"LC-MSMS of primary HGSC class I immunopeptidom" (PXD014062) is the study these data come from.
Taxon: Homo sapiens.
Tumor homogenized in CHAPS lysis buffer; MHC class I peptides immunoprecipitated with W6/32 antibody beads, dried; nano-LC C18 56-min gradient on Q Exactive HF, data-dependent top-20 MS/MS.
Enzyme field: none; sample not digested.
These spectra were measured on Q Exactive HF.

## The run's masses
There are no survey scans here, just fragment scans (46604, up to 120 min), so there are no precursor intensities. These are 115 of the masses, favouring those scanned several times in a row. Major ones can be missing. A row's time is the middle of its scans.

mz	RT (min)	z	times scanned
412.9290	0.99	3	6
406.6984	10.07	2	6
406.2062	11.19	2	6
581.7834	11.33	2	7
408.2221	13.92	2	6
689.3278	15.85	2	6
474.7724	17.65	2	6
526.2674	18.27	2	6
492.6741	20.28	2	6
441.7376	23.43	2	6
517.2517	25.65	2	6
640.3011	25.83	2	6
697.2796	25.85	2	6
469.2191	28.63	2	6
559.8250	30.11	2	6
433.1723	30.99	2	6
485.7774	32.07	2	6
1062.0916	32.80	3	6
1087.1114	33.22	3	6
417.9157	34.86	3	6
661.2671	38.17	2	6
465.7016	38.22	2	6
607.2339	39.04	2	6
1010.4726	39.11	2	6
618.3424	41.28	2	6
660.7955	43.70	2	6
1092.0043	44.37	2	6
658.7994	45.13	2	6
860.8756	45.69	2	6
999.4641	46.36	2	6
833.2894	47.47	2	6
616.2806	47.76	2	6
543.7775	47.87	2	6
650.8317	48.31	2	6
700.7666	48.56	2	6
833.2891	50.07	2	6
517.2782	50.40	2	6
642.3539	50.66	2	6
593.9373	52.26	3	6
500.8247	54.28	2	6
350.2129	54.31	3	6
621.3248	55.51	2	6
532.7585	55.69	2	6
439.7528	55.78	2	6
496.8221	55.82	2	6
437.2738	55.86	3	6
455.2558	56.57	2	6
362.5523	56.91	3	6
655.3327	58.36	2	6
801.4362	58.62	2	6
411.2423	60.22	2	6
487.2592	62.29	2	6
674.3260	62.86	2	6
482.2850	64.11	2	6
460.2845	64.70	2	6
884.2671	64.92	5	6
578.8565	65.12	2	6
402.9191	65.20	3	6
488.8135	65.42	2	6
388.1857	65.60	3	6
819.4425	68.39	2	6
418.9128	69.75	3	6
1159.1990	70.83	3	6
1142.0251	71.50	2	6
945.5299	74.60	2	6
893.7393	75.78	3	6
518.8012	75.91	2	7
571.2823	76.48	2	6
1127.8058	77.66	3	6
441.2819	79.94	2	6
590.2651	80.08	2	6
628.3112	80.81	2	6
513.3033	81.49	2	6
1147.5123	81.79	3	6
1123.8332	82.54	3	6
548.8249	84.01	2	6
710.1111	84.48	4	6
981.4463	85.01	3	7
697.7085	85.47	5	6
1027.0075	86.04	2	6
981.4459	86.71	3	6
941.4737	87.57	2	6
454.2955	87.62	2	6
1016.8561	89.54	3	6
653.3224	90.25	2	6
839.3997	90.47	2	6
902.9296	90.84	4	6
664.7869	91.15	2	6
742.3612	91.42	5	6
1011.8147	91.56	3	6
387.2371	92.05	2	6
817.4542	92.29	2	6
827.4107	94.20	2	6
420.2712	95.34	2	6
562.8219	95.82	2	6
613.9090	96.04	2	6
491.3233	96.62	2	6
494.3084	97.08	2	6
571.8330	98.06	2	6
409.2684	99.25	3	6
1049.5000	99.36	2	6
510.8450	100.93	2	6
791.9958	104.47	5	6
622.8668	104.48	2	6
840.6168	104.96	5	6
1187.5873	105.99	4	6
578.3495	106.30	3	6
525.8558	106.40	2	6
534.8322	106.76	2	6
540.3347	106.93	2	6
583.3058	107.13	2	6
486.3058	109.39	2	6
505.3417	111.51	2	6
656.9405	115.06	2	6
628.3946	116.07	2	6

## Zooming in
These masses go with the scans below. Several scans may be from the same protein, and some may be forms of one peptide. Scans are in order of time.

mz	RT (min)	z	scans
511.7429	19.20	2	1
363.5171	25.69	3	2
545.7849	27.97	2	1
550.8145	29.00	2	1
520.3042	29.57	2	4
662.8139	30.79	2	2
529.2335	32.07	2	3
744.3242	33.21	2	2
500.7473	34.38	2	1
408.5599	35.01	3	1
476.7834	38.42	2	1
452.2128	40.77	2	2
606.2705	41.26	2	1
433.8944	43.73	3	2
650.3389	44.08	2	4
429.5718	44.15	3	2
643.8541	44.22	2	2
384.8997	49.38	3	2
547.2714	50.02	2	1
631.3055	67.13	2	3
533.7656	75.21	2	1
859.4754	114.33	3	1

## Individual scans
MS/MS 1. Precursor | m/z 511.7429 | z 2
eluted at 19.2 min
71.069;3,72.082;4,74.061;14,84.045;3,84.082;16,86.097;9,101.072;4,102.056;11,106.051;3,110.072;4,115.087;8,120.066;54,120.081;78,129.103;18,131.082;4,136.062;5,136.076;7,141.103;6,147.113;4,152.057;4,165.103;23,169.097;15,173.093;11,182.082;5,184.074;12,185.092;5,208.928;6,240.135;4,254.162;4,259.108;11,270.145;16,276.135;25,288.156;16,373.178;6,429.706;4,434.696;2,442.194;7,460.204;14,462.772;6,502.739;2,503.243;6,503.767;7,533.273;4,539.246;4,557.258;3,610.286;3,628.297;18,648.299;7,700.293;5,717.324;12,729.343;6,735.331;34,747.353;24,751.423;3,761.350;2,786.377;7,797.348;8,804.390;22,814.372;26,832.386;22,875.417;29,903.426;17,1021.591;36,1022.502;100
Ion assignments: 120.066 is y1 +T, 288.156 is y3 +PA, 747.353 is y7, 875.417 is y8 +Q, 276.135 is b2 +FQ, 533.273 is b4 +KE, 648.299 is b5 +D, 735.331 is b6 +S, 832.386 is b7 +P, 903.426 is b8 +A, 102.056 is y1-H2O, 173.093 is y2-H2O, 270.145 is y3-H2O, 729.343 is y7-H2O, 259.108 is b2-NH3, 717.324 is b6-H2O, 814.372 is b7-H2O, 804.390 is a7, 502.739 is precursor-H2O 2+, 141.103 is int(PA-CO), 169.097 is int(PA), 185.092 is int(SP), 460.204 is int(KEDS), 74.061 is immonium T, 84.045 is immonium E-H2O, 84.082 is immonium K-NH3, 101.072 is immonium Q, 120.081 is immonium F
Candidate: FQKEDSPAT (confident)
Protein: Ubiquitin carboxyl-terminal hydrolase 33 (USP33, Q8TEY7)

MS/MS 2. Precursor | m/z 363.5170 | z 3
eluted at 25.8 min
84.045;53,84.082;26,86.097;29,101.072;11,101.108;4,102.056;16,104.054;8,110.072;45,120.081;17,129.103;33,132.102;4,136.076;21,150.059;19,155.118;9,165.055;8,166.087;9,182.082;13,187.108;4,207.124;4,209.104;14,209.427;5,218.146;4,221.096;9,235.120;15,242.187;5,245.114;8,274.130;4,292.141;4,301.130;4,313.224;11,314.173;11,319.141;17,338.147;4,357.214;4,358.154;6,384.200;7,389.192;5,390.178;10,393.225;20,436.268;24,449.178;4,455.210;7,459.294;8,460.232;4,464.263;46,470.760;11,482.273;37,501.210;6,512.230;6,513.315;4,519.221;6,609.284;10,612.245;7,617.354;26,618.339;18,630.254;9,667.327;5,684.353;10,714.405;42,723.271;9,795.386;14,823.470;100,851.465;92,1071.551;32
Ion assignments: 182.082 is y1 +Y, 319.141 is y2 +H, 390.178 is y3 +A, 519.221 is y4 +E, 242.187 is b2 +KL, 313.224 is b3 +A, 301.130 is y2-H2O, 501.210 is y4-H2O, 630.254 is y5-NH3, 101.108 is a1, 84.045 is immonium E-H2O, 84.082 is immonium K-NH3, 86.097 is immonium L/I, 101.072 is immonium Q, 102.056 is immonium E, 110.072 is immonium H, 136.076 is immonium Y
Candidate: KLAEQEAHY (confident)
Protein: GTPase IMAP family member 4 (GIMAP4, Q9NUV9)

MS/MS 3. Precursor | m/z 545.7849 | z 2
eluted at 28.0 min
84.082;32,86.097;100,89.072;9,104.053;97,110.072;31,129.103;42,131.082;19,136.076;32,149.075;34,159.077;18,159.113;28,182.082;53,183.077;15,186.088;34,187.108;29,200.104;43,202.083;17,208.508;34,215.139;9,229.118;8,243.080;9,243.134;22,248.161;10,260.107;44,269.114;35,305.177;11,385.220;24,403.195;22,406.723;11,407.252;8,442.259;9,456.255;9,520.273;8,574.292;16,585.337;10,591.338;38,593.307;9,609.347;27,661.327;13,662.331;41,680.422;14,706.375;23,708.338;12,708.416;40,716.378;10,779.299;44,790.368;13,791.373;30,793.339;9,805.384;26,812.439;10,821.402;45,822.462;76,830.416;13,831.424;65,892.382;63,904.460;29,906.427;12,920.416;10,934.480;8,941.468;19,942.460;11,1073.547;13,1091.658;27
Ion assignments: 182.082 is y1 +Y, 269.114 is y2 +S, 407.252 is b3 +RIH, 609.347 is b5 +TT, 305.177 is b5 2+, 708.416 is b6 +V, 822.462 is b7 +N, 591.338 is b5-H2O, 680.422 is a6, 86.097 is immonium L/I, 110.072 is immonium H, 136.076 is immonium Y
Candidate: RIHTTVNSY (confident)
Protein: Zinc finger protein 724 (ZNF724, A8MTY0)
Probable second peptide in the scan: MQNMSIHTK, charge 2, m/z 545.26; its peaks: 248.161 is y2, 260.107 is b2, 385.220 is y3, 585.337 is y5, 716.378 is y6, 830.416 is y7

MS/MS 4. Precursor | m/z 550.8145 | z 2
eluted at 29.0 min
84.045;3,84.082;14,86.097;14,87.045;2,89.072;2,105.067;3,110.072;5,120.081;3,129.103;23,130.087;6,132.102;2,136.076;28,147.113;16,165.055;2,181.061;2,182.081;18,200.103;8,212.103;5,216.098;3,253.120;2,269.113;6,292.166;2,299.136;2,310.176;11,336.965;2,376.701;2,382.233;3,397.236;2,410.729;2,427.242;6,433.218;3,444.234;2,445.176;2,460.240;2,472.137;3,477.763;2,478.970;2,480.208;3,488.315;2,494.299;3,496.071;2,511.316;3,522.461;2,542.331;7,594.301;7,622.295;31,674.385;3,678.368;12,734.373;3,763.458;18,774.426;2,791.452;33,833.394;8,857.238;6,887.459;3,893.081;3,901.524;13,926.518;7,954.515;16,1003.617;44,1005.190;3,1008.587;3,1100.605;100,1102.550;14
Ion assignments: 147.113 is y1 +K, 310.176 is y2 +Y, 674.385 is y6, 901.524 is y8 +AR, 200.103 is b2 +AQ, 427.242 is b4 +AR, 678.368 is b7 +PPG, 791.452 is b8 +I, 954.515 is b9 +Y, 477.763 is b9 2+, 129.103 is y1-H2O, 130.087 is y1-NH3, 292.166 is y2-H2O, 774.426 is b8-NH3, 763.458 is a8, 926.518 is a9, 84.045 is immonium Q-NH3, 84.082 is immonium K-NH3, 86.097 is immonium L/I, 136.076 is immonium Y
Candidate: AQARPPGIYK (confident)
Protein: mRNA-capping enzyme (RNGTT, O60942)

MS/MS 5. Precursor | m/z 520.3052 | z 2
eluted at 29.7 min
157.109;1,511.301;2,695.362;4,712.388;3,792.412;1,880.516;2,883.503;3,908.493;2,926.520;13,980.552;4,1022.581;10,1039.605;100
Ion assignments: 883.503 is y8, 712.388 is b6, 908.493 is b8 +PV, 695.362 is b6-NH3, 792.412 is b7-NH3, 880.516 is a8, 511.301 is precursor-H2O 2+, 1039.605 is precursor
Candidate: RPQSSRPVL (probable)
Protein: WD repeat and FYVE domain-containing protein 1 (WDFY1, Q8IWB7)

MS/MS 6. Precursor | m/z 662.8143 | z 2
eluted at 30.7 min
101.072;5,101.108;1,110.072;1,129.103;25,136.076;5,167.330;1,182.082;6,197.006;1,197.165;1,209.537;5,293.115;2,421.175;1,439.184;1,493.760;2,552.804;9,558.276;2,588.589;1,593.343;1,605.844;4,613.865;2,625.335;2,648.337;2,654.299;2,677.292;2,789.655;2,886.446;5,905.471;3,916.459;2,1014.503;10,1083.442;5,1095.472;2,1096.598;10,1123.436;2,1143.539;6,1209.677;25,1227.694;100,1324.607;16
Ion assignments: 182.082 is y1 +Y, 439.184 is y3 +QE, 677.292 is y5 +TH, 1083.442 is y8 +YQD, 648.337 is b5, 886.446 is b7 +TH, 1014.503 is b8 +Q, 1143.539 is b9 +E, 293.115 is y2-H2O, 421.175 is y3-H2O, 101.108 is a1, 654.299 is precursor-NH3 2+, 101.072 is immonium Q, 110.072 is immonium H, 136.076 is immonium Y
Candidate: KLYQDTHQEY (confident)
Protein: Little elongation complex subunit 1 (ICE1, Q9Y2F5)

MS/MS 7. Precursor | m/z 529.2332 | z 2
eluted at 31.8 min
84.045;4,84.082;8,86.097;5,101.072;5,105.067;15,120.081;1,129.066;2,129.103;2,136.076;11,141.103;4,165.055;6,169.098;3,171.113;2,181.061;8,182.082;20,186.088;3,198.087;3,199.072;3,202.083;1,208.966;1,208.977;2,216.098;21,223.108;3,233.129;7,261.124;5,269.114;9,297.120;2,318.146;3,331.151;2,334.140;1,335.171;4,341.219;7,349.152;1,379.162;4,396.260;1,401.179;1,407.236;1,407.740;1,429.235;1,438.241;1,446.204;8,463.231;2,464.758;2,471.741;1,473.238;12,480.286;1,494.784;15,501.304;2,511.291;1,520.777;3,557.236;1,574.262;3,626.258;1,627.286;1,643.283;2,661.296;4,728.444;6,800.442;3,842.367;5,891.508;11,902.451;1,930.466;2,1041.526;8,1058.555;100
Ion assignments: 182.082 is y1 +Y, 269.114 is y2 +S, 842.367 is y7, 216.098 is b2 +SQ, 661.296 is b6, 379.162 is y3-H2O, 198.087 is b2-H2O, 199.072 is b2-NH3, 643.283 is b6-H2O, 318.146 is int(PYG), 349.152 is int(YGQ), 401.179 is int(GQQS), 446.204 is int(QPYG), 574.262 is int(PYGQQ), 84.045 is immonium Q-NH3, 101.072 is immonium Q, 136.076 is immonium Y
Candidate: SQPYGQQSY (confident)
Protein: RNA-binding protein FUS (FUS, P35637)

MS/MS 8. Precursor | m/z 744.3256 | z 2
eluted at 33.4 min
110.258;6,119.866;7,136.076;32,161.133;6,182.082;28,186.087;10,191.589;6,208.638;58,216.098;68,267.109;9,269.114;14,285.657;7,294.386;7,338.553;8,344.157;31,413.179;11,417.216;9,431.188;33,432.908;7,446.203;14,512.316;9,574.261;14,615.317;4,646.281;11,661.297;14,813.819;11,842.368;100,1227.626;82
Compared with scan 7, the neutral mass is about 430.18 Da heavier. The peaks in common include that scan's b2, y1, y2 and y7.
Ion assignments: 182.082 is y1 +Y, 269.114 is y2 +S, 842.368 is y7, 216.098 is b2 +SQ, 344.157 is b3 +Q, 431.188 is b4 +S, 646.281 is b6 +SQ, 413.179 is b4-H2O, 186.087 is int(GQ), 446.203 is int(QPYG), 574.261 is int(PYGQQ), 661.297 is int(PYGQQS), 136.076 is immonium Y
Candidate: SQQSSQPYGQQSY (confident)
Protein: RNA-binding protein FUS (FUS, P35637)

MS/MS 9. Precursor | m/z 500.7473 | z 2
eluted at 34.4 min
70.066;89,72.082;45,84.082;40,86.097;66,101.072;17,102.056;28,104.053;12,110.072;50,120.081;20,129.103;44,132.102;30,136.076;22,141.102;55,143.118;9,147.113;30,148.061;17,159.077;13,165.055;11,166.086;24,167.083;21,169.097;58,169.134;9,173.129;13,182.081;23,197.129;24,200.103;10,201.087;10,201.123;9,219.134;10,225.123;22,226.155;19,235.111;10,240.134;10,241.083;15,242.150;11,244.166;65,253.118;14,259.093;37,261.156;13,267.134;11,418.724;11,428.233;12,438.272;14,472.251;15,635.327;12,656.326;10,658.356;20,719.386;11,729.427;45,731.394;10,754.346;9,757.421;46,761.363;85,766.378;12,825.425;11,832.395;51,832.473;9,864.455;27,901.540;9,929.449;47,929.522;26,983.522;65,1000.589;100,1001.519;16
Ion assignments: 132.102 is y1 +L, 235.111 is y2 +C, 761.363 is y7, 832.395 is y8 +A, 929.449 is y9 +P, 169.097 is b2 +AP, 240.134 is b3 +A, 766.378 is b8, 141.102 is a2, 70.066 is immonium P, 86.097 is immonium L/I, 102.056 is immonium E
Candidate: APAPRSGECL (confident)
Protein: ER membrane protein complex subunit 9 (EMC9, Q9Y3B6)

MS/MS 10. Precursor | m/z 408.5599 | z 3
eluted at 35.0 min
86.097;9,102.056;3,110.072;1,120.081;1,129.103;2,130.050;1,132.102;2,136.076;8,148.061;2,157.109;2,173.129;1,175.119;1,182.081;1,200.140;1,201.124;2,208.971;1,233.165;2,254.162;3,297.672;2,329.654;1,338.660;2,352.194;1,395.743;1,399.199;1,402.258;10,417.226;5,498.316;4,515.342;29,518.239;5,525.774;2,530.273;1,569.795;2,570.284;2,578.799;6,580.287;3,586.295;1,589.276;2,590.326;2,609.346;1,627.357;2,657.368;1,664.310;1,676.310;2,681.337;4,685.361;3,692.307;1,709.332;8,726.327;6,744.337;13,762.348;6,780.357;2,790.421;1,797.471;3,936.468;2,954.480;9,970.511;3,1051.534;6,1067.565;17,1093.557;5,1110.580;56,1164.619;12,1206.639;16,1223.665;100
Ion assignments: 132.102 is y1 +L, 515.342 is y4 +ARR, 970.511 is y7 +YYE, 1067.565 is y8 +P, 254.162 is b2 +RP, 417.226 is b3 +Y, 580.287 is b4 +Y, 709.332 is b5 +E, 936.468 is b7 +AR, 498.316 is y4-NH3, 627.357 is y5-NH3, 790.421 is y6-NH3, 525.774 is y8-NH3 2+, 692.307 is b5-NH3, 762.348 is b6-H2O, 681.337 is a5, 1223.665 is precursor, 86.097 is immonium L/I, 102.056 is immonium E, 136.076 is immonium Y
Candidate: RPYYEARRL (confident)
Protein: SH3 domain-binding protein 5-like (SH3BP5L, Q7L8J4)

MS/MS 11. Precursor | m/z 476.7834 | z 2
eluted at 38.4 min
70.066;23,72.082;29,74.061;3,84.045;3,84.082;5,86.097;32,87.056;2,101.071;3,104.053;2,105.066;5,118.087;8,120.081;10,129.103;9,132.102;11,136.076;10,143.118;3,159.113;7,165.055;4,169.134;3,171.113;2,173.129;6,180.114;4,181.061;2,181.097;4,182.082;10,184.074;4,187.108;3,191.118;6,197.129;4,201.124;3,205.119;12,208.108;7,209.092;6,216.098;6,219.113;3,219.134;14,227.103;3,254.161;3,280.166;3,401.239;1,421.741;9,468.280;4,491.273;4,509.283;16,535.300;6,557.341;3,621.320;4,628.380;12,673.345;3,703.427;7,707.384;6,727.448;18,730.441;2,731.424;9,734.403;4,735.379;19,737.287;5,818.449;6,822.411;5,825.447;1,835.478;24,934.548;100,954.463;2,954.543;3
Ion assignments: 118.087 is y1 +V, 205.119 is y2 +S, 401.239 is y4 +PV, 557.341 is y5 +R, 628.380 is y6 +A, 727.448 is y7 +V, 835.478 is b8, 187.108 is y2-H2O, 208.108 is b2-H2O, 209.092 is b2-NH3, 535.300 is b5-NH3, 730.441 is b7-H2O, 731.424 is b7-NH3, 818.449 is b8-NH3, 101.071 is a1, 70.066 is immonium P, 72.082 is immonium V, 84.045 is immonium Q-NH3
Candidate: QPVARPVSV (confident)
Protein: PHD and RING finger domain-containing protein 1 (PHRF1, Q9P1Y6)

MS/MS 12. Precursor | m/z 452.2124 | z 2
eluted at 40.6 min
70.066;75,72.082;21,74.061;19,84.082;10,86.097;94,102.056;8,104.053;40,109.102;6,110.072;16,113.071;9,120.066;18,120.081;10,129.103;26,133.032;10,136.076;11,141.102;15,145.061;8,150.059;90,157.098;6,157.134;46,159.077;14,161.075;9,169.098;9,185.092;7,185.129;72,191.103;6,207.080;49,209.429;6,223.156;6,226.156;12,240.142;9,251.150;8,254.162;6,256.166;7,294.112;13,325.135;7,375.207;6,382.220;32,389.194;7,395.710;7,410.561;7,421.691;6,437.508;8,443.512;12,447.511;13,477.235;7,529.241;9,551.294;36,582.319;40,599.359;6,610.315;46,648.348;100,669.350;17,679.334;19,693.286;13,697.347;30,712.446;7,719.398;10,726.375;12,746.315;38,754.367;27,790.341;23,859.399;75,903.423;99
Ion assignments: 150.059 is y1 +M, 207.080 is y2 +G, 294.112 is y3 +S, 382.220 is b4, 240.142 is b5 2+ +P, 610.315 is b6 +M, 697.347 is b7 +S, 754.367 is b8 +G, 679.334 is b7-H2O, 582.319 is a6, 669.350 is a7, 726.375 is a8, 903.423 is precursor, 70.066 is immonium P, 104.053 is immonium M
Candidate: RAPGPMSGM (confident)
Protein: Homeobox protein Meis1 (MEIS1, O00470)

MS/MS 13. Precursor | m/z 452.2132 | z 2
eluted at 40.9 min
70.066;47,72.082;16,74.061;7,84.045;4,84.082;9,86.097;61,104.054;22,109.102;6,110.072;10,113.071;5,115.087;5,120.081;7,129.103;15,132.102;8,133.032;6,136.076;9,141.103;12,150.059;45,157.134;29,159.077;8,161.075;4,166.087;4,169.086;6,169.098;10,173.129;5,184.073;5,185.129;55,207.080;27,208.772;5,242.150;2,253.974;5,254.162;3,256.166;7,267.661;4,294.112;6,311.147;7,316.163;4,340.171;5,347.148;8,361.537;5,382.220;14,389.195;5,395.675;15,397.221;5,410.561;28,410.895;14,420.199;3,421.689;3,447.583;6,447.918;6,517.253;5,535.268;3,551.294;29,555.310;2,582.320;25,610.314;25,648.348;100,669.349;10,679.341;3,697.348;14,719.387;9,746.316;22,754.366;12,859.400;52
Same precursor as scan 12 and at about the same time. Recurring here: that scan's b4, b6, b7, b8, y1, y2 and y3.
Ion assignments: 150.059 is y1 +M, 207.080 is y2 +G, 294.112 is y3 +S, 382.220 is b4, 610.314 is b6 +PM, 697.348 is b7 +S, 754.366 is b8 +G, 679.341 is b7-H2O, 340.171 is b7-H2O 2+, 582.320 is a6, 669.349 is a7, 70.066 is immonium P, 104.054 is immonium M
Candidate: RAPGPMSGM (confident)
Protein: Homeobox protein Meis1 (MEIS1, O00470)

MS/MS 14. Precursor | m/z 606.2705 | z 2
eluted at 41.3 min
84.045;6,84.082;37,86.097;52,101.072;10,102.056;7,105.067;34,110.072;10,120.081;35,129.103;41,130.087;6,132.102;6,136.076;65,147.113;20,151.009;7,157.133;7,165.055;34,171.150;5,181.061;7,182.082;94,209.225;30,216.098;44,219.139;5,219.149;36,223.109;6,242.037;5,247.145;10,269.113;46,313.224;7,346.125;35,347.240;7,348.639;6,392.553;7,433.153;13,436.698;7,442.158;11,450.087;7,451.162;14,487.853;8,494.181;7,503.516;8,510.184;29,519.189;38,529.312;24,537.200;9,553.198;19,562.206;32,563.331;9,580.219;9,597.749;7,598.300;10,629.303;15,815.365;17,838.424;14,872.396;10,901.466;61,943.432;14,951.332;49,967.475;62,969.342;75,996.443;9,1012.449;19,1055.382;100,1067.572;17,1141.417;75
Ion assignments: 182.082 is y1 +Y, 269.113 is y2 +S, 996.443 is y8, 216.098 is b2 +SQ, 629.303 is b5 +YLH, 872.396 is b7 +EN, 436.698 is b7 2+, 943.432 is b8 +A, 815.365 is y7-H2O, 1012.449 is b9-H2O, 84.045 is immonium E-H2O, 86.097 is immonium L/I, 101.072 is immonium Q, 102.056 is immonium E, 110.072 is immonium H, 136.076 is immonium Y
Candidate: SQYLHENASY (confident)
Protein: Protein phosphatase 1 regulatory subunit 21 (PPP1R21, Q6ZMI0)

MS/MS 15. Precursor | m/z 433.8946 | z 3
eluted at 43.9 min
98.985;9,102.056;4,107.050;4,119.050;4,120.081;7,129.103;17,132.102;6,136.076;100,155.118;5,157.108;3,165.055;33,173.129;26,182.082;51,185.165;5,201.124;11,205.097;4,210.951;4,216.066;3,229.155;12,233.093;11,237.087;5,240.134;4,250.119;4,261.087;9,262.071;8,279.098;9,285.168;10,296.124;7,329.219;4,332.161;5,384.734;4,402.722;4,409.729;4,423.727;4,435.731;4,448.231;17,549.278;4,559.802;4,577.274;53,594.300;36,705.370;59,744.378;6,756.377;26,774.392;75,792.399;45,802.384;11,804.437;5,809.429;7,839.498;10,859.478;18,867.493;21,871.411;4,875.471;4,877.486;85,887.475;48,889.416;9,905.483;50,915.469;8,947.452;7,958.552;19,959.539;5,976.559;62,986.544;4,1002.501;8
Ion assignments: 182.082 is y1 +Y, 296.124 is y2 +N, 285.168 is b2 +RQ, 448.231 is b3 +Y, 577.274 is b4 +E, 705.370 is b5 +K, 792.399 is b6 +S, 905.483 is b7 +I, 559.802 is b9 2+ +VN, 279.098 is y2-NH3, 774.392 is b6-H2O, 887.475 is b7-H2O, 986.544 is b8-H2O, 549.278 is a4, 877.486 is a7, 173.129 is int(SI-CO), 201.124 is int(SI), 329.219 is int(KSI), 102.056 is immonium E, 136.076 is immonium Y
Candidate: RQYEKSIVNY (confident)
Protein: Alpha-actinin-1 (ACTN1, P12814)

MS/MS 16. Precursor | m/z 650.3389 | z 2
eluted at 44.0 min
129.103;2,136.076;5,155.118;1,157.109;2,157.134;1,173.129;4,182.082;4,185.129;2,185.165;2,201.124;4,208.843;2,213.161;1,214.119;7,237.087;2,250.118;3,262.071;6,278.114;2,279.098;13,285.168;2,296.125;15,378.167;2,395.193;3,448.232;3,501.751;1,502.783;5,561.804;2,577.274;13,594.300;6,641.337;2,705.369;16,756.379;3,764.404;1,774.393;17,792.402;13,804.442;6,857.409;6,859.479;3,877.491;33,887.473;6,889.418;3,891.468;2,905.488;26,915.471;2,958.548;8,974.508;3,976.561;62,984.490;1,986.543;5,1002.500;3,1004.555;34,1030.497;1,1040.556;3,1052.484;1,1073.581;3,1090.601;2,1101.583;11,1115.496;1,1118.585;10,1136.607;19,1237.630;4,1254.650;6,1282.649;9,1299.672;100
The same neutral mass as scan 15, in a different charge state and at about the same time. The peaks in common include that scan's b2, b3, b4, b5, b6, b7, y1 and y2.
Ion assignments: 182.082 is y1 +Y, 296.125 is y2 +N, 395.193 is y3 +V, 285.168 is b2 +RQ, 448.232 is b3 +Y, 577.274 is b4 +E, 705.369 is b5 +K, 792.402 is b6 +S, 905.488 is b7 +I, 1004.555 is b8 +V, 502.783 is b8 2+, 278.114 is y2-H2O, 279.098 is y2-NH3, 378.167 is y3-NH3, 774.393 is b6-H2O, 887.473 is b7-H2O, 986.543 is b8-H2O, 764.404 is a6, 877.491 is a7, 976.561 is a8, 641.337 is precursor-H2O 2+, 1299.672 is precursor, 136.076 is immonium Y
Candidate: RQYEKSIVNY (confident)
Protein: Alpha-actinin-1 (ACTN1, P12814)

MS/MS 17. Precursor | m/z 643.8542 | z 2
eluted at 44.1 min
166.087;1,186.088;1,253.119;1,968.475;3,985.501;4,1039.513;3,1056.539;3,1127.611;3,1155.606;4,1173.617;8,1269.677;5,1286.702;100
Ion assignments: 985.501 is b8, 1056.539 is b9 +A, 1155.606 is b10 +V, 968.475 is b8-NH3, 1039.513 is b9-NH3, 1127.611 is a10, 1286.702 is precursor
Candidate: RVRMQGQEAVL (probable)
Protein: Splicing factor 3B subunit 3 (SF3B3, Q15393)

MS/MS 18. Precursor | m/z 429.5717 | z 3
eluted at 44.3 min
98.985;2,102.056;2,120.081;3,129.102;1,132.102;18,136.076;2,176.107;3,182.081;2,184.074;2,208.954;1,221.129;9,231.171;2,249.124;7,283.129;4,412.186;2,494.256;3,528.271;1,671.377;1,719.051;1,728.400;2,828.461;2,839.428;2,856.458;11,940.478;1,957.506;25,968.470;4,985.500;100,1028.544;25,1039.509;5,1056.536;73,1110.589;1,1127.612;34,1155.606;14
Same neutral mass as scan 17, in a different charge state and at about the same time. Shared peaks include scan 17's b8, b9 and b10.
Ion assignments: 132.102 is y1 +L, 231.171 is y2 +V, 671.377 is b5, 728.400 is b6 +G, 856.458 is b7 +Q, 985.500 is b8 +E, 1056.536 is b9 +A, 1155.606 is b10 +V, 839.428 is b7-NH3, 968.470 is b8-NH3, 1039.509 is b9-NH3, 828.461 is a7, 957.506 is a8, 1028.544 is a9, 1127.612 is a10, 102.056 is immonium E
Candidate: RVRMQGQEAVL (confident)
Protein: Splicing factor 3B subunit 3 (SF3B3, Q15393)

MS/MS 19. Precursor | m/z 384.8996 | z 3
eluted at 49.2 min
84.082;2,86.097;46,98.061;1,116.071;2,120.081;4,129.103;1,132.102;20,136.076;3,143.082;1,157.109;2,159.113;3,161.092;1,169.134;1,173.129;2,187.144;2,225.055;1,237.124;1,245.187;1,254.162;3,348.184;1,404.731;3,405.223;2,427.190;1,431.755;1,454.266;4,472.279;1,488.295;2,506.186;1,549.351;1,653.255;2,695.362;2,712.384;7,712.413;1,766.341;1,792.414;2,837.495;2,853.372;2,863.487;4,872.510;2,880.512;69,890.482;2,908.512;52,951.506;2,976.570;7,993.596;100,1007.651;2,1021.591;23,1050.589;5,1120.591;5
Ion assignments: 132.102 is y1 +L, 245.187 is y2 +L, 254.162 is b2 +RP, 712.384 is b6, 405.223 is b7 2+ +P, 908.512 is b8 +V, 1021.591 is b9 +L, 695.362 is b6-NH3, 348.184 is b6-NH3 2+, 792.414 is b7-NH3, 880.512 is a8, 993.596 is a9, 86.097 is immonium L/I
Candidate: RPQSSRPVLL (confident)
Protein: WD repeat and FYVE domain-containing protein 1 (WDFY1, Q8IWB7)

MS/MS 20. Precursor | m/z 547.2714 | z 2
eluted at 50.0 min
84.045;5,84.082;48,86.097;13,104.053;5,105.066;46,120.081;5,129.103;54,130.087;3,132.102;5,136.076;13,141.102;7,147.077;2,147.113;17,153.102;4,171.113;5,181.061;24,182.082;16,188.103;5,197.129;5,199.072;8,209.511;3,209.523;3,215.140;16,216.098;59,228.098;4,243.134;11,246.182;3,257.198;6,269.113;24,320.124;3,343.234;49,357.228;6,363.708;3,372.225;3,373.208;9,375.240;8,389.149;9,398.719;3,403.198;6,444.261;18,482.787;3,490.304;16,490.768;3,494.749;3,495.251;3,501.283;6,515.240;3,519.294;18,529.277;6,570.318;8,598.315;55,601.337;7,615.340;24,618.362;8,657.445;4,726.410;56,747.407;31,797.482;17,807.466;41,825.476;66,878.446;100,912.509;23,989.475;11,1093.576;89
Ion assignments: 147.113 is y1 +K, 246.182 is y2 +V, 343.234 is y3 +P, 490.304 is y4 +F, 618.362 is y5 +Q, 747.407 is y6 +E, 878.446 is y7 +M, 216.098 is b2 +SQ, 129.103 is y1-H2O, 130.087 is y1-NH3, 601.337 is y5-NH3, 989.475 is y8-NH3, 494.749 is y8-H2O 2+, 199.072 is b2-NH3, 188.103 is a2, 389.149 is int(QME), 84.045 is immonium E-H2O, 84.082 is immonium K-NH3, 104.053 is immonium M, 120.081 is immonium F
Candidate: SQMEQFPVK (confident)
Protein: E3 ubiquitin-protein ligase TRIP12 (TRIP12, Q14669)
Probable second peptide in the scan: RQCPLKVSY, charge 2, m/z 547.29; its peaks: 182.082 is y1, 269.113 is y2, 598.315 is b5, 726.410 is b6, 825.476 is b7, 912.509 is b8

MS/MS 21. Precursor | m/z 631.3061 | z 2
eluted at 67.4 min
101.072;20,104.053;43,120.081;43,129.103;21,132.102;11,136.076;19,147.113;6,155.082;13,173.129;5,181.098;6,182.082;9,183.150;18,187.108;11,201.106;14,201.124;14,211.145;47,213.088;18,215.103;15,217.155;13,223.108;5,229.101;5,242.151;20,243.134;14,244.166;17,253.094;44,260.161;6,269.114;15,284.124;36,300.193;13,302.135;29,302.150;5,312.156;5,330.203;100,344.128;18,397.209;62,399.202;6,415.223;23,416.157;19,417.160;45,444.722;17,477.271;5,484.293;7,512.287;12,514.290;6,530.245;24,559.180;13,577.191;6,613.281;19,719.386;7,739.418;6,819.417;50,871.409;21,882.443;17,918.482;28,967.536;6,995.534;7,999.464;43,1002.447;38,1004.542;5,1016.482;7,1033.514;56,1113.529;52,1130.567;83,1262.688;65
Ion assignments: 132.102 is y1 +L, 260.161 is y2 +Q, 819.417 is y7, 918.482 is y8 +V, 1033.514 is y9 +D, 1130.567 is y10 +P, 229.101 is b2 +MP, 344.128 is b3 +D, 1002.447 is b9, 242.151 is y2-H2O, 243.134 is y2-NH3, 1016.482 is y9-NH3, 1113.529 is y10-NH3, 201.106 is a2, 312.156 is int(PDV), 101.072 is immonium Q, 104.053 is immonium M
Candidate: MPDVGRSMQQL (confident)
Protein: Probable E3 ubiquitin-protein ligase HERC4 (HERC4, Q5GLZ8)

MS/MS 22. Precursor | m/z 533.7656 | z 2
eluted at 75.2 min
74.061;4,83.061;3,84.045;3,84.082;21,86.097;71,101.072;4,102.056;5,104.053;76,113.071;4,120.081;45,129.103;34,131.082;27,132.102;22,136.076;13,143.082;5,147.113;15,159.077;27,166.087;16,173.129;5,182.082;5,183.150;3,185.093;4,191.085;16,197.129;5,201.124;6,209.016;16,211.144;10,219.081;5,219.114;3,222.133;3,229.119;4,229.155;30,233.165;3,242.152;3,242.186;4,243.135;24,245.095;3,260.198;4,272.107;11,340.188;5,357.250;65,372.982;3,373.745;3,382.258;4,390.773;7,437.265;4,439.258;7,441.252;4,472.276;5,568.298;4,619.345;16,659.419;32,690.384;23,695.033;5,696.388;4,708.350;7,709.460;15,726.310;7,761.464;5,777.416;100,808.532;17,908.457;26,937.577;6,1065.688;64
Ion assignments: 147.113 is y1 +K, 260.198 is y2 +L, 357.250 is y3 +P, 472.276 is y4 +D, 619.345 is y5 +F, 690.384 is y6 +A, 777.416 is y7 +S, 908.457 is y8 +M, 159.077 is b2 +AS, 129.103 is y1-H2O, 242.186 is y2-H2O, 272.107 is b3-H2O, 131.082 is a2, 183.150 is int(PL-CO), 191.085 is int(SM-CO), 211.144 is int(PL), 219.081 is int(SM), 219.114 is int(AF), 84.082 is immonium K-NH3, 86.097 is immonium L/I, 104.053 is immonium M, 120.081 is immonium F
Candidate: ASMSAFDPLK (confident)
Protein: Protein TFG (TFG, Q92734)

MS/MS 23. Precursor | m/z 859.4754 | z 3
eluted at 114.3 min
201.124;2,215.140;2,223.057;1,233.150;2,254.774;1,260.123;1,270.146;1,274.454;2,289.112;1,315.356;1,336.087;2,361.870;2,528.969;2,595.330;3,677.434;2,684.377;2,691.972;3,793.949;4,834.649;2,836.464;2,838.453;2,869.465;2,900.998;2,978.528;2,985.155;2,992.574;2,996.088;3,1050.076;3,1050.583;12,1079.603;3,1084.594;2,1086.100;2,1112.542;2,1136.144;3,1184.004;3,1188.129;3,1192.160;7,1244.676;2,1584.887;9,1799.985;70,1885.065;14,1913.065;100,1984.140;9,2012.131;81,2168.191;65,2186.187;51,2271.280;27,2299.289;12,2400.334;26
Ion assignments: 1584.887 is b13, 836.464 is b14 2+ +S, 1799.985 is b15 +Q, 1913.065 is b16 +I, 2012.131 is b17 +V, 1050.076 is b18 2+ +S, 2186.187 is b19 +S, 2299.289 is b20 +I, 2400.334 is b21 +T, 260.123 is y3-H2O, 2168.191 is b19-H2O, 1084.594 is b19-H2O 2+, 1192.160 is b21-NH3 2+, 215.140 is a2, 1885.065 is a16, 1984.140 is a17, 2271.280 is a20, 201.124 is int(IS)
Candidate: IERPTYTNLNRLISQIVSSITAS (probable)
Protein: Tubulin alpha-1B chain (TUBA1B, P68363) (or a close relative)

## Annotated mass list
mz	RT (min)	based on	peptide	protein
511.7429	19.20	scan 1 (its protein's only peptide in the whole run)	FQKEDSPAT	USP33 (rests on one peptide)
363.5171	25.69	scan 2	KLAEQEAHY	GIMAP4
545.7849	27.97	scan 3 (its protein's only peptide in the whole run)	RIHTTVNSY	ZNF724 (rests on one peptide)
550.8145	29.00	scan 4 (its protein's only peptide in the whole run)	AQARPPGIYK	RNGTT (rests on one peptide)
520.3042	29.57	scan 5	RPQSSRPVL	WDFY1
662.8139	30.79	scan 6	KLYQDTHQEY	ICE1
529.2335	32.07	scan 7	SQPYGQQSY	FUS
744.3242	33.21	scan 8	SQQSSQPYGQQSY	FUS
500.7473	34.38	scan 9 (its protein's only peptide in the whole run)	APAPRSGECL	EMC9 (rests on one peptide)
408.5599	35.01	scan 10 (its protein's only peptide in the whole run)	RPYYEARRL	SH3BP5L (rests on one peptide)
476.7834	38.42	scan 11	QPVARPVSV	PHRF1
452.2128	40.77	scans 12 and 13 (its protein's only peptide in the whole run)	RAPGPMSGM	MEIS1 (rests on one peptide)
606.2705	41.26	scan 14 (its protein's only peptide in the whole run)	SQYLHENASY	PPP1R21 (rests on one peptide)
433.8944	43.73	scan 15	RQYEKSIVNY	ACTN1
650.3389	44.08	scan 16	RQYEKSIVNY	ACTN1
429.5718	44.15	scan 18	RVRMQGQEAVL	SF3B3
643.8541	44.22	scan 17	RVRMQGQEAVL	SF3B3
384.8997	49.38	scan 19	RPQSSRPVLL	WDFY1
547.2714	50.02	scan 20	SQMEQFPVK	TRIP12
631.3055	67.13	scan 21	MPDVGRSMQQL	HERC4
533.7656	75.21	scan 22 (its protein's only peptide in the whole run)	ASMSAFDPLK	TFG (rests on one peptide)
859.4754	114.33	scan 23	IERPTYTNLNRLISQIVSSITAS	TUBA1B (or a close relative)

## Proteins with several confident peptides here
- Scans 5 and 19: 2 peptides of WD repeat and FYVE domain-containing protein 1 (WDFY1, Q8IWB7). These scans cover residues 8-17 of its 410 residues.
- Scans 7 and 8: 2 peptides of RNA-binding protein FUS (FUS, P35637). These scans cover residues 26-38 of its 526 residues.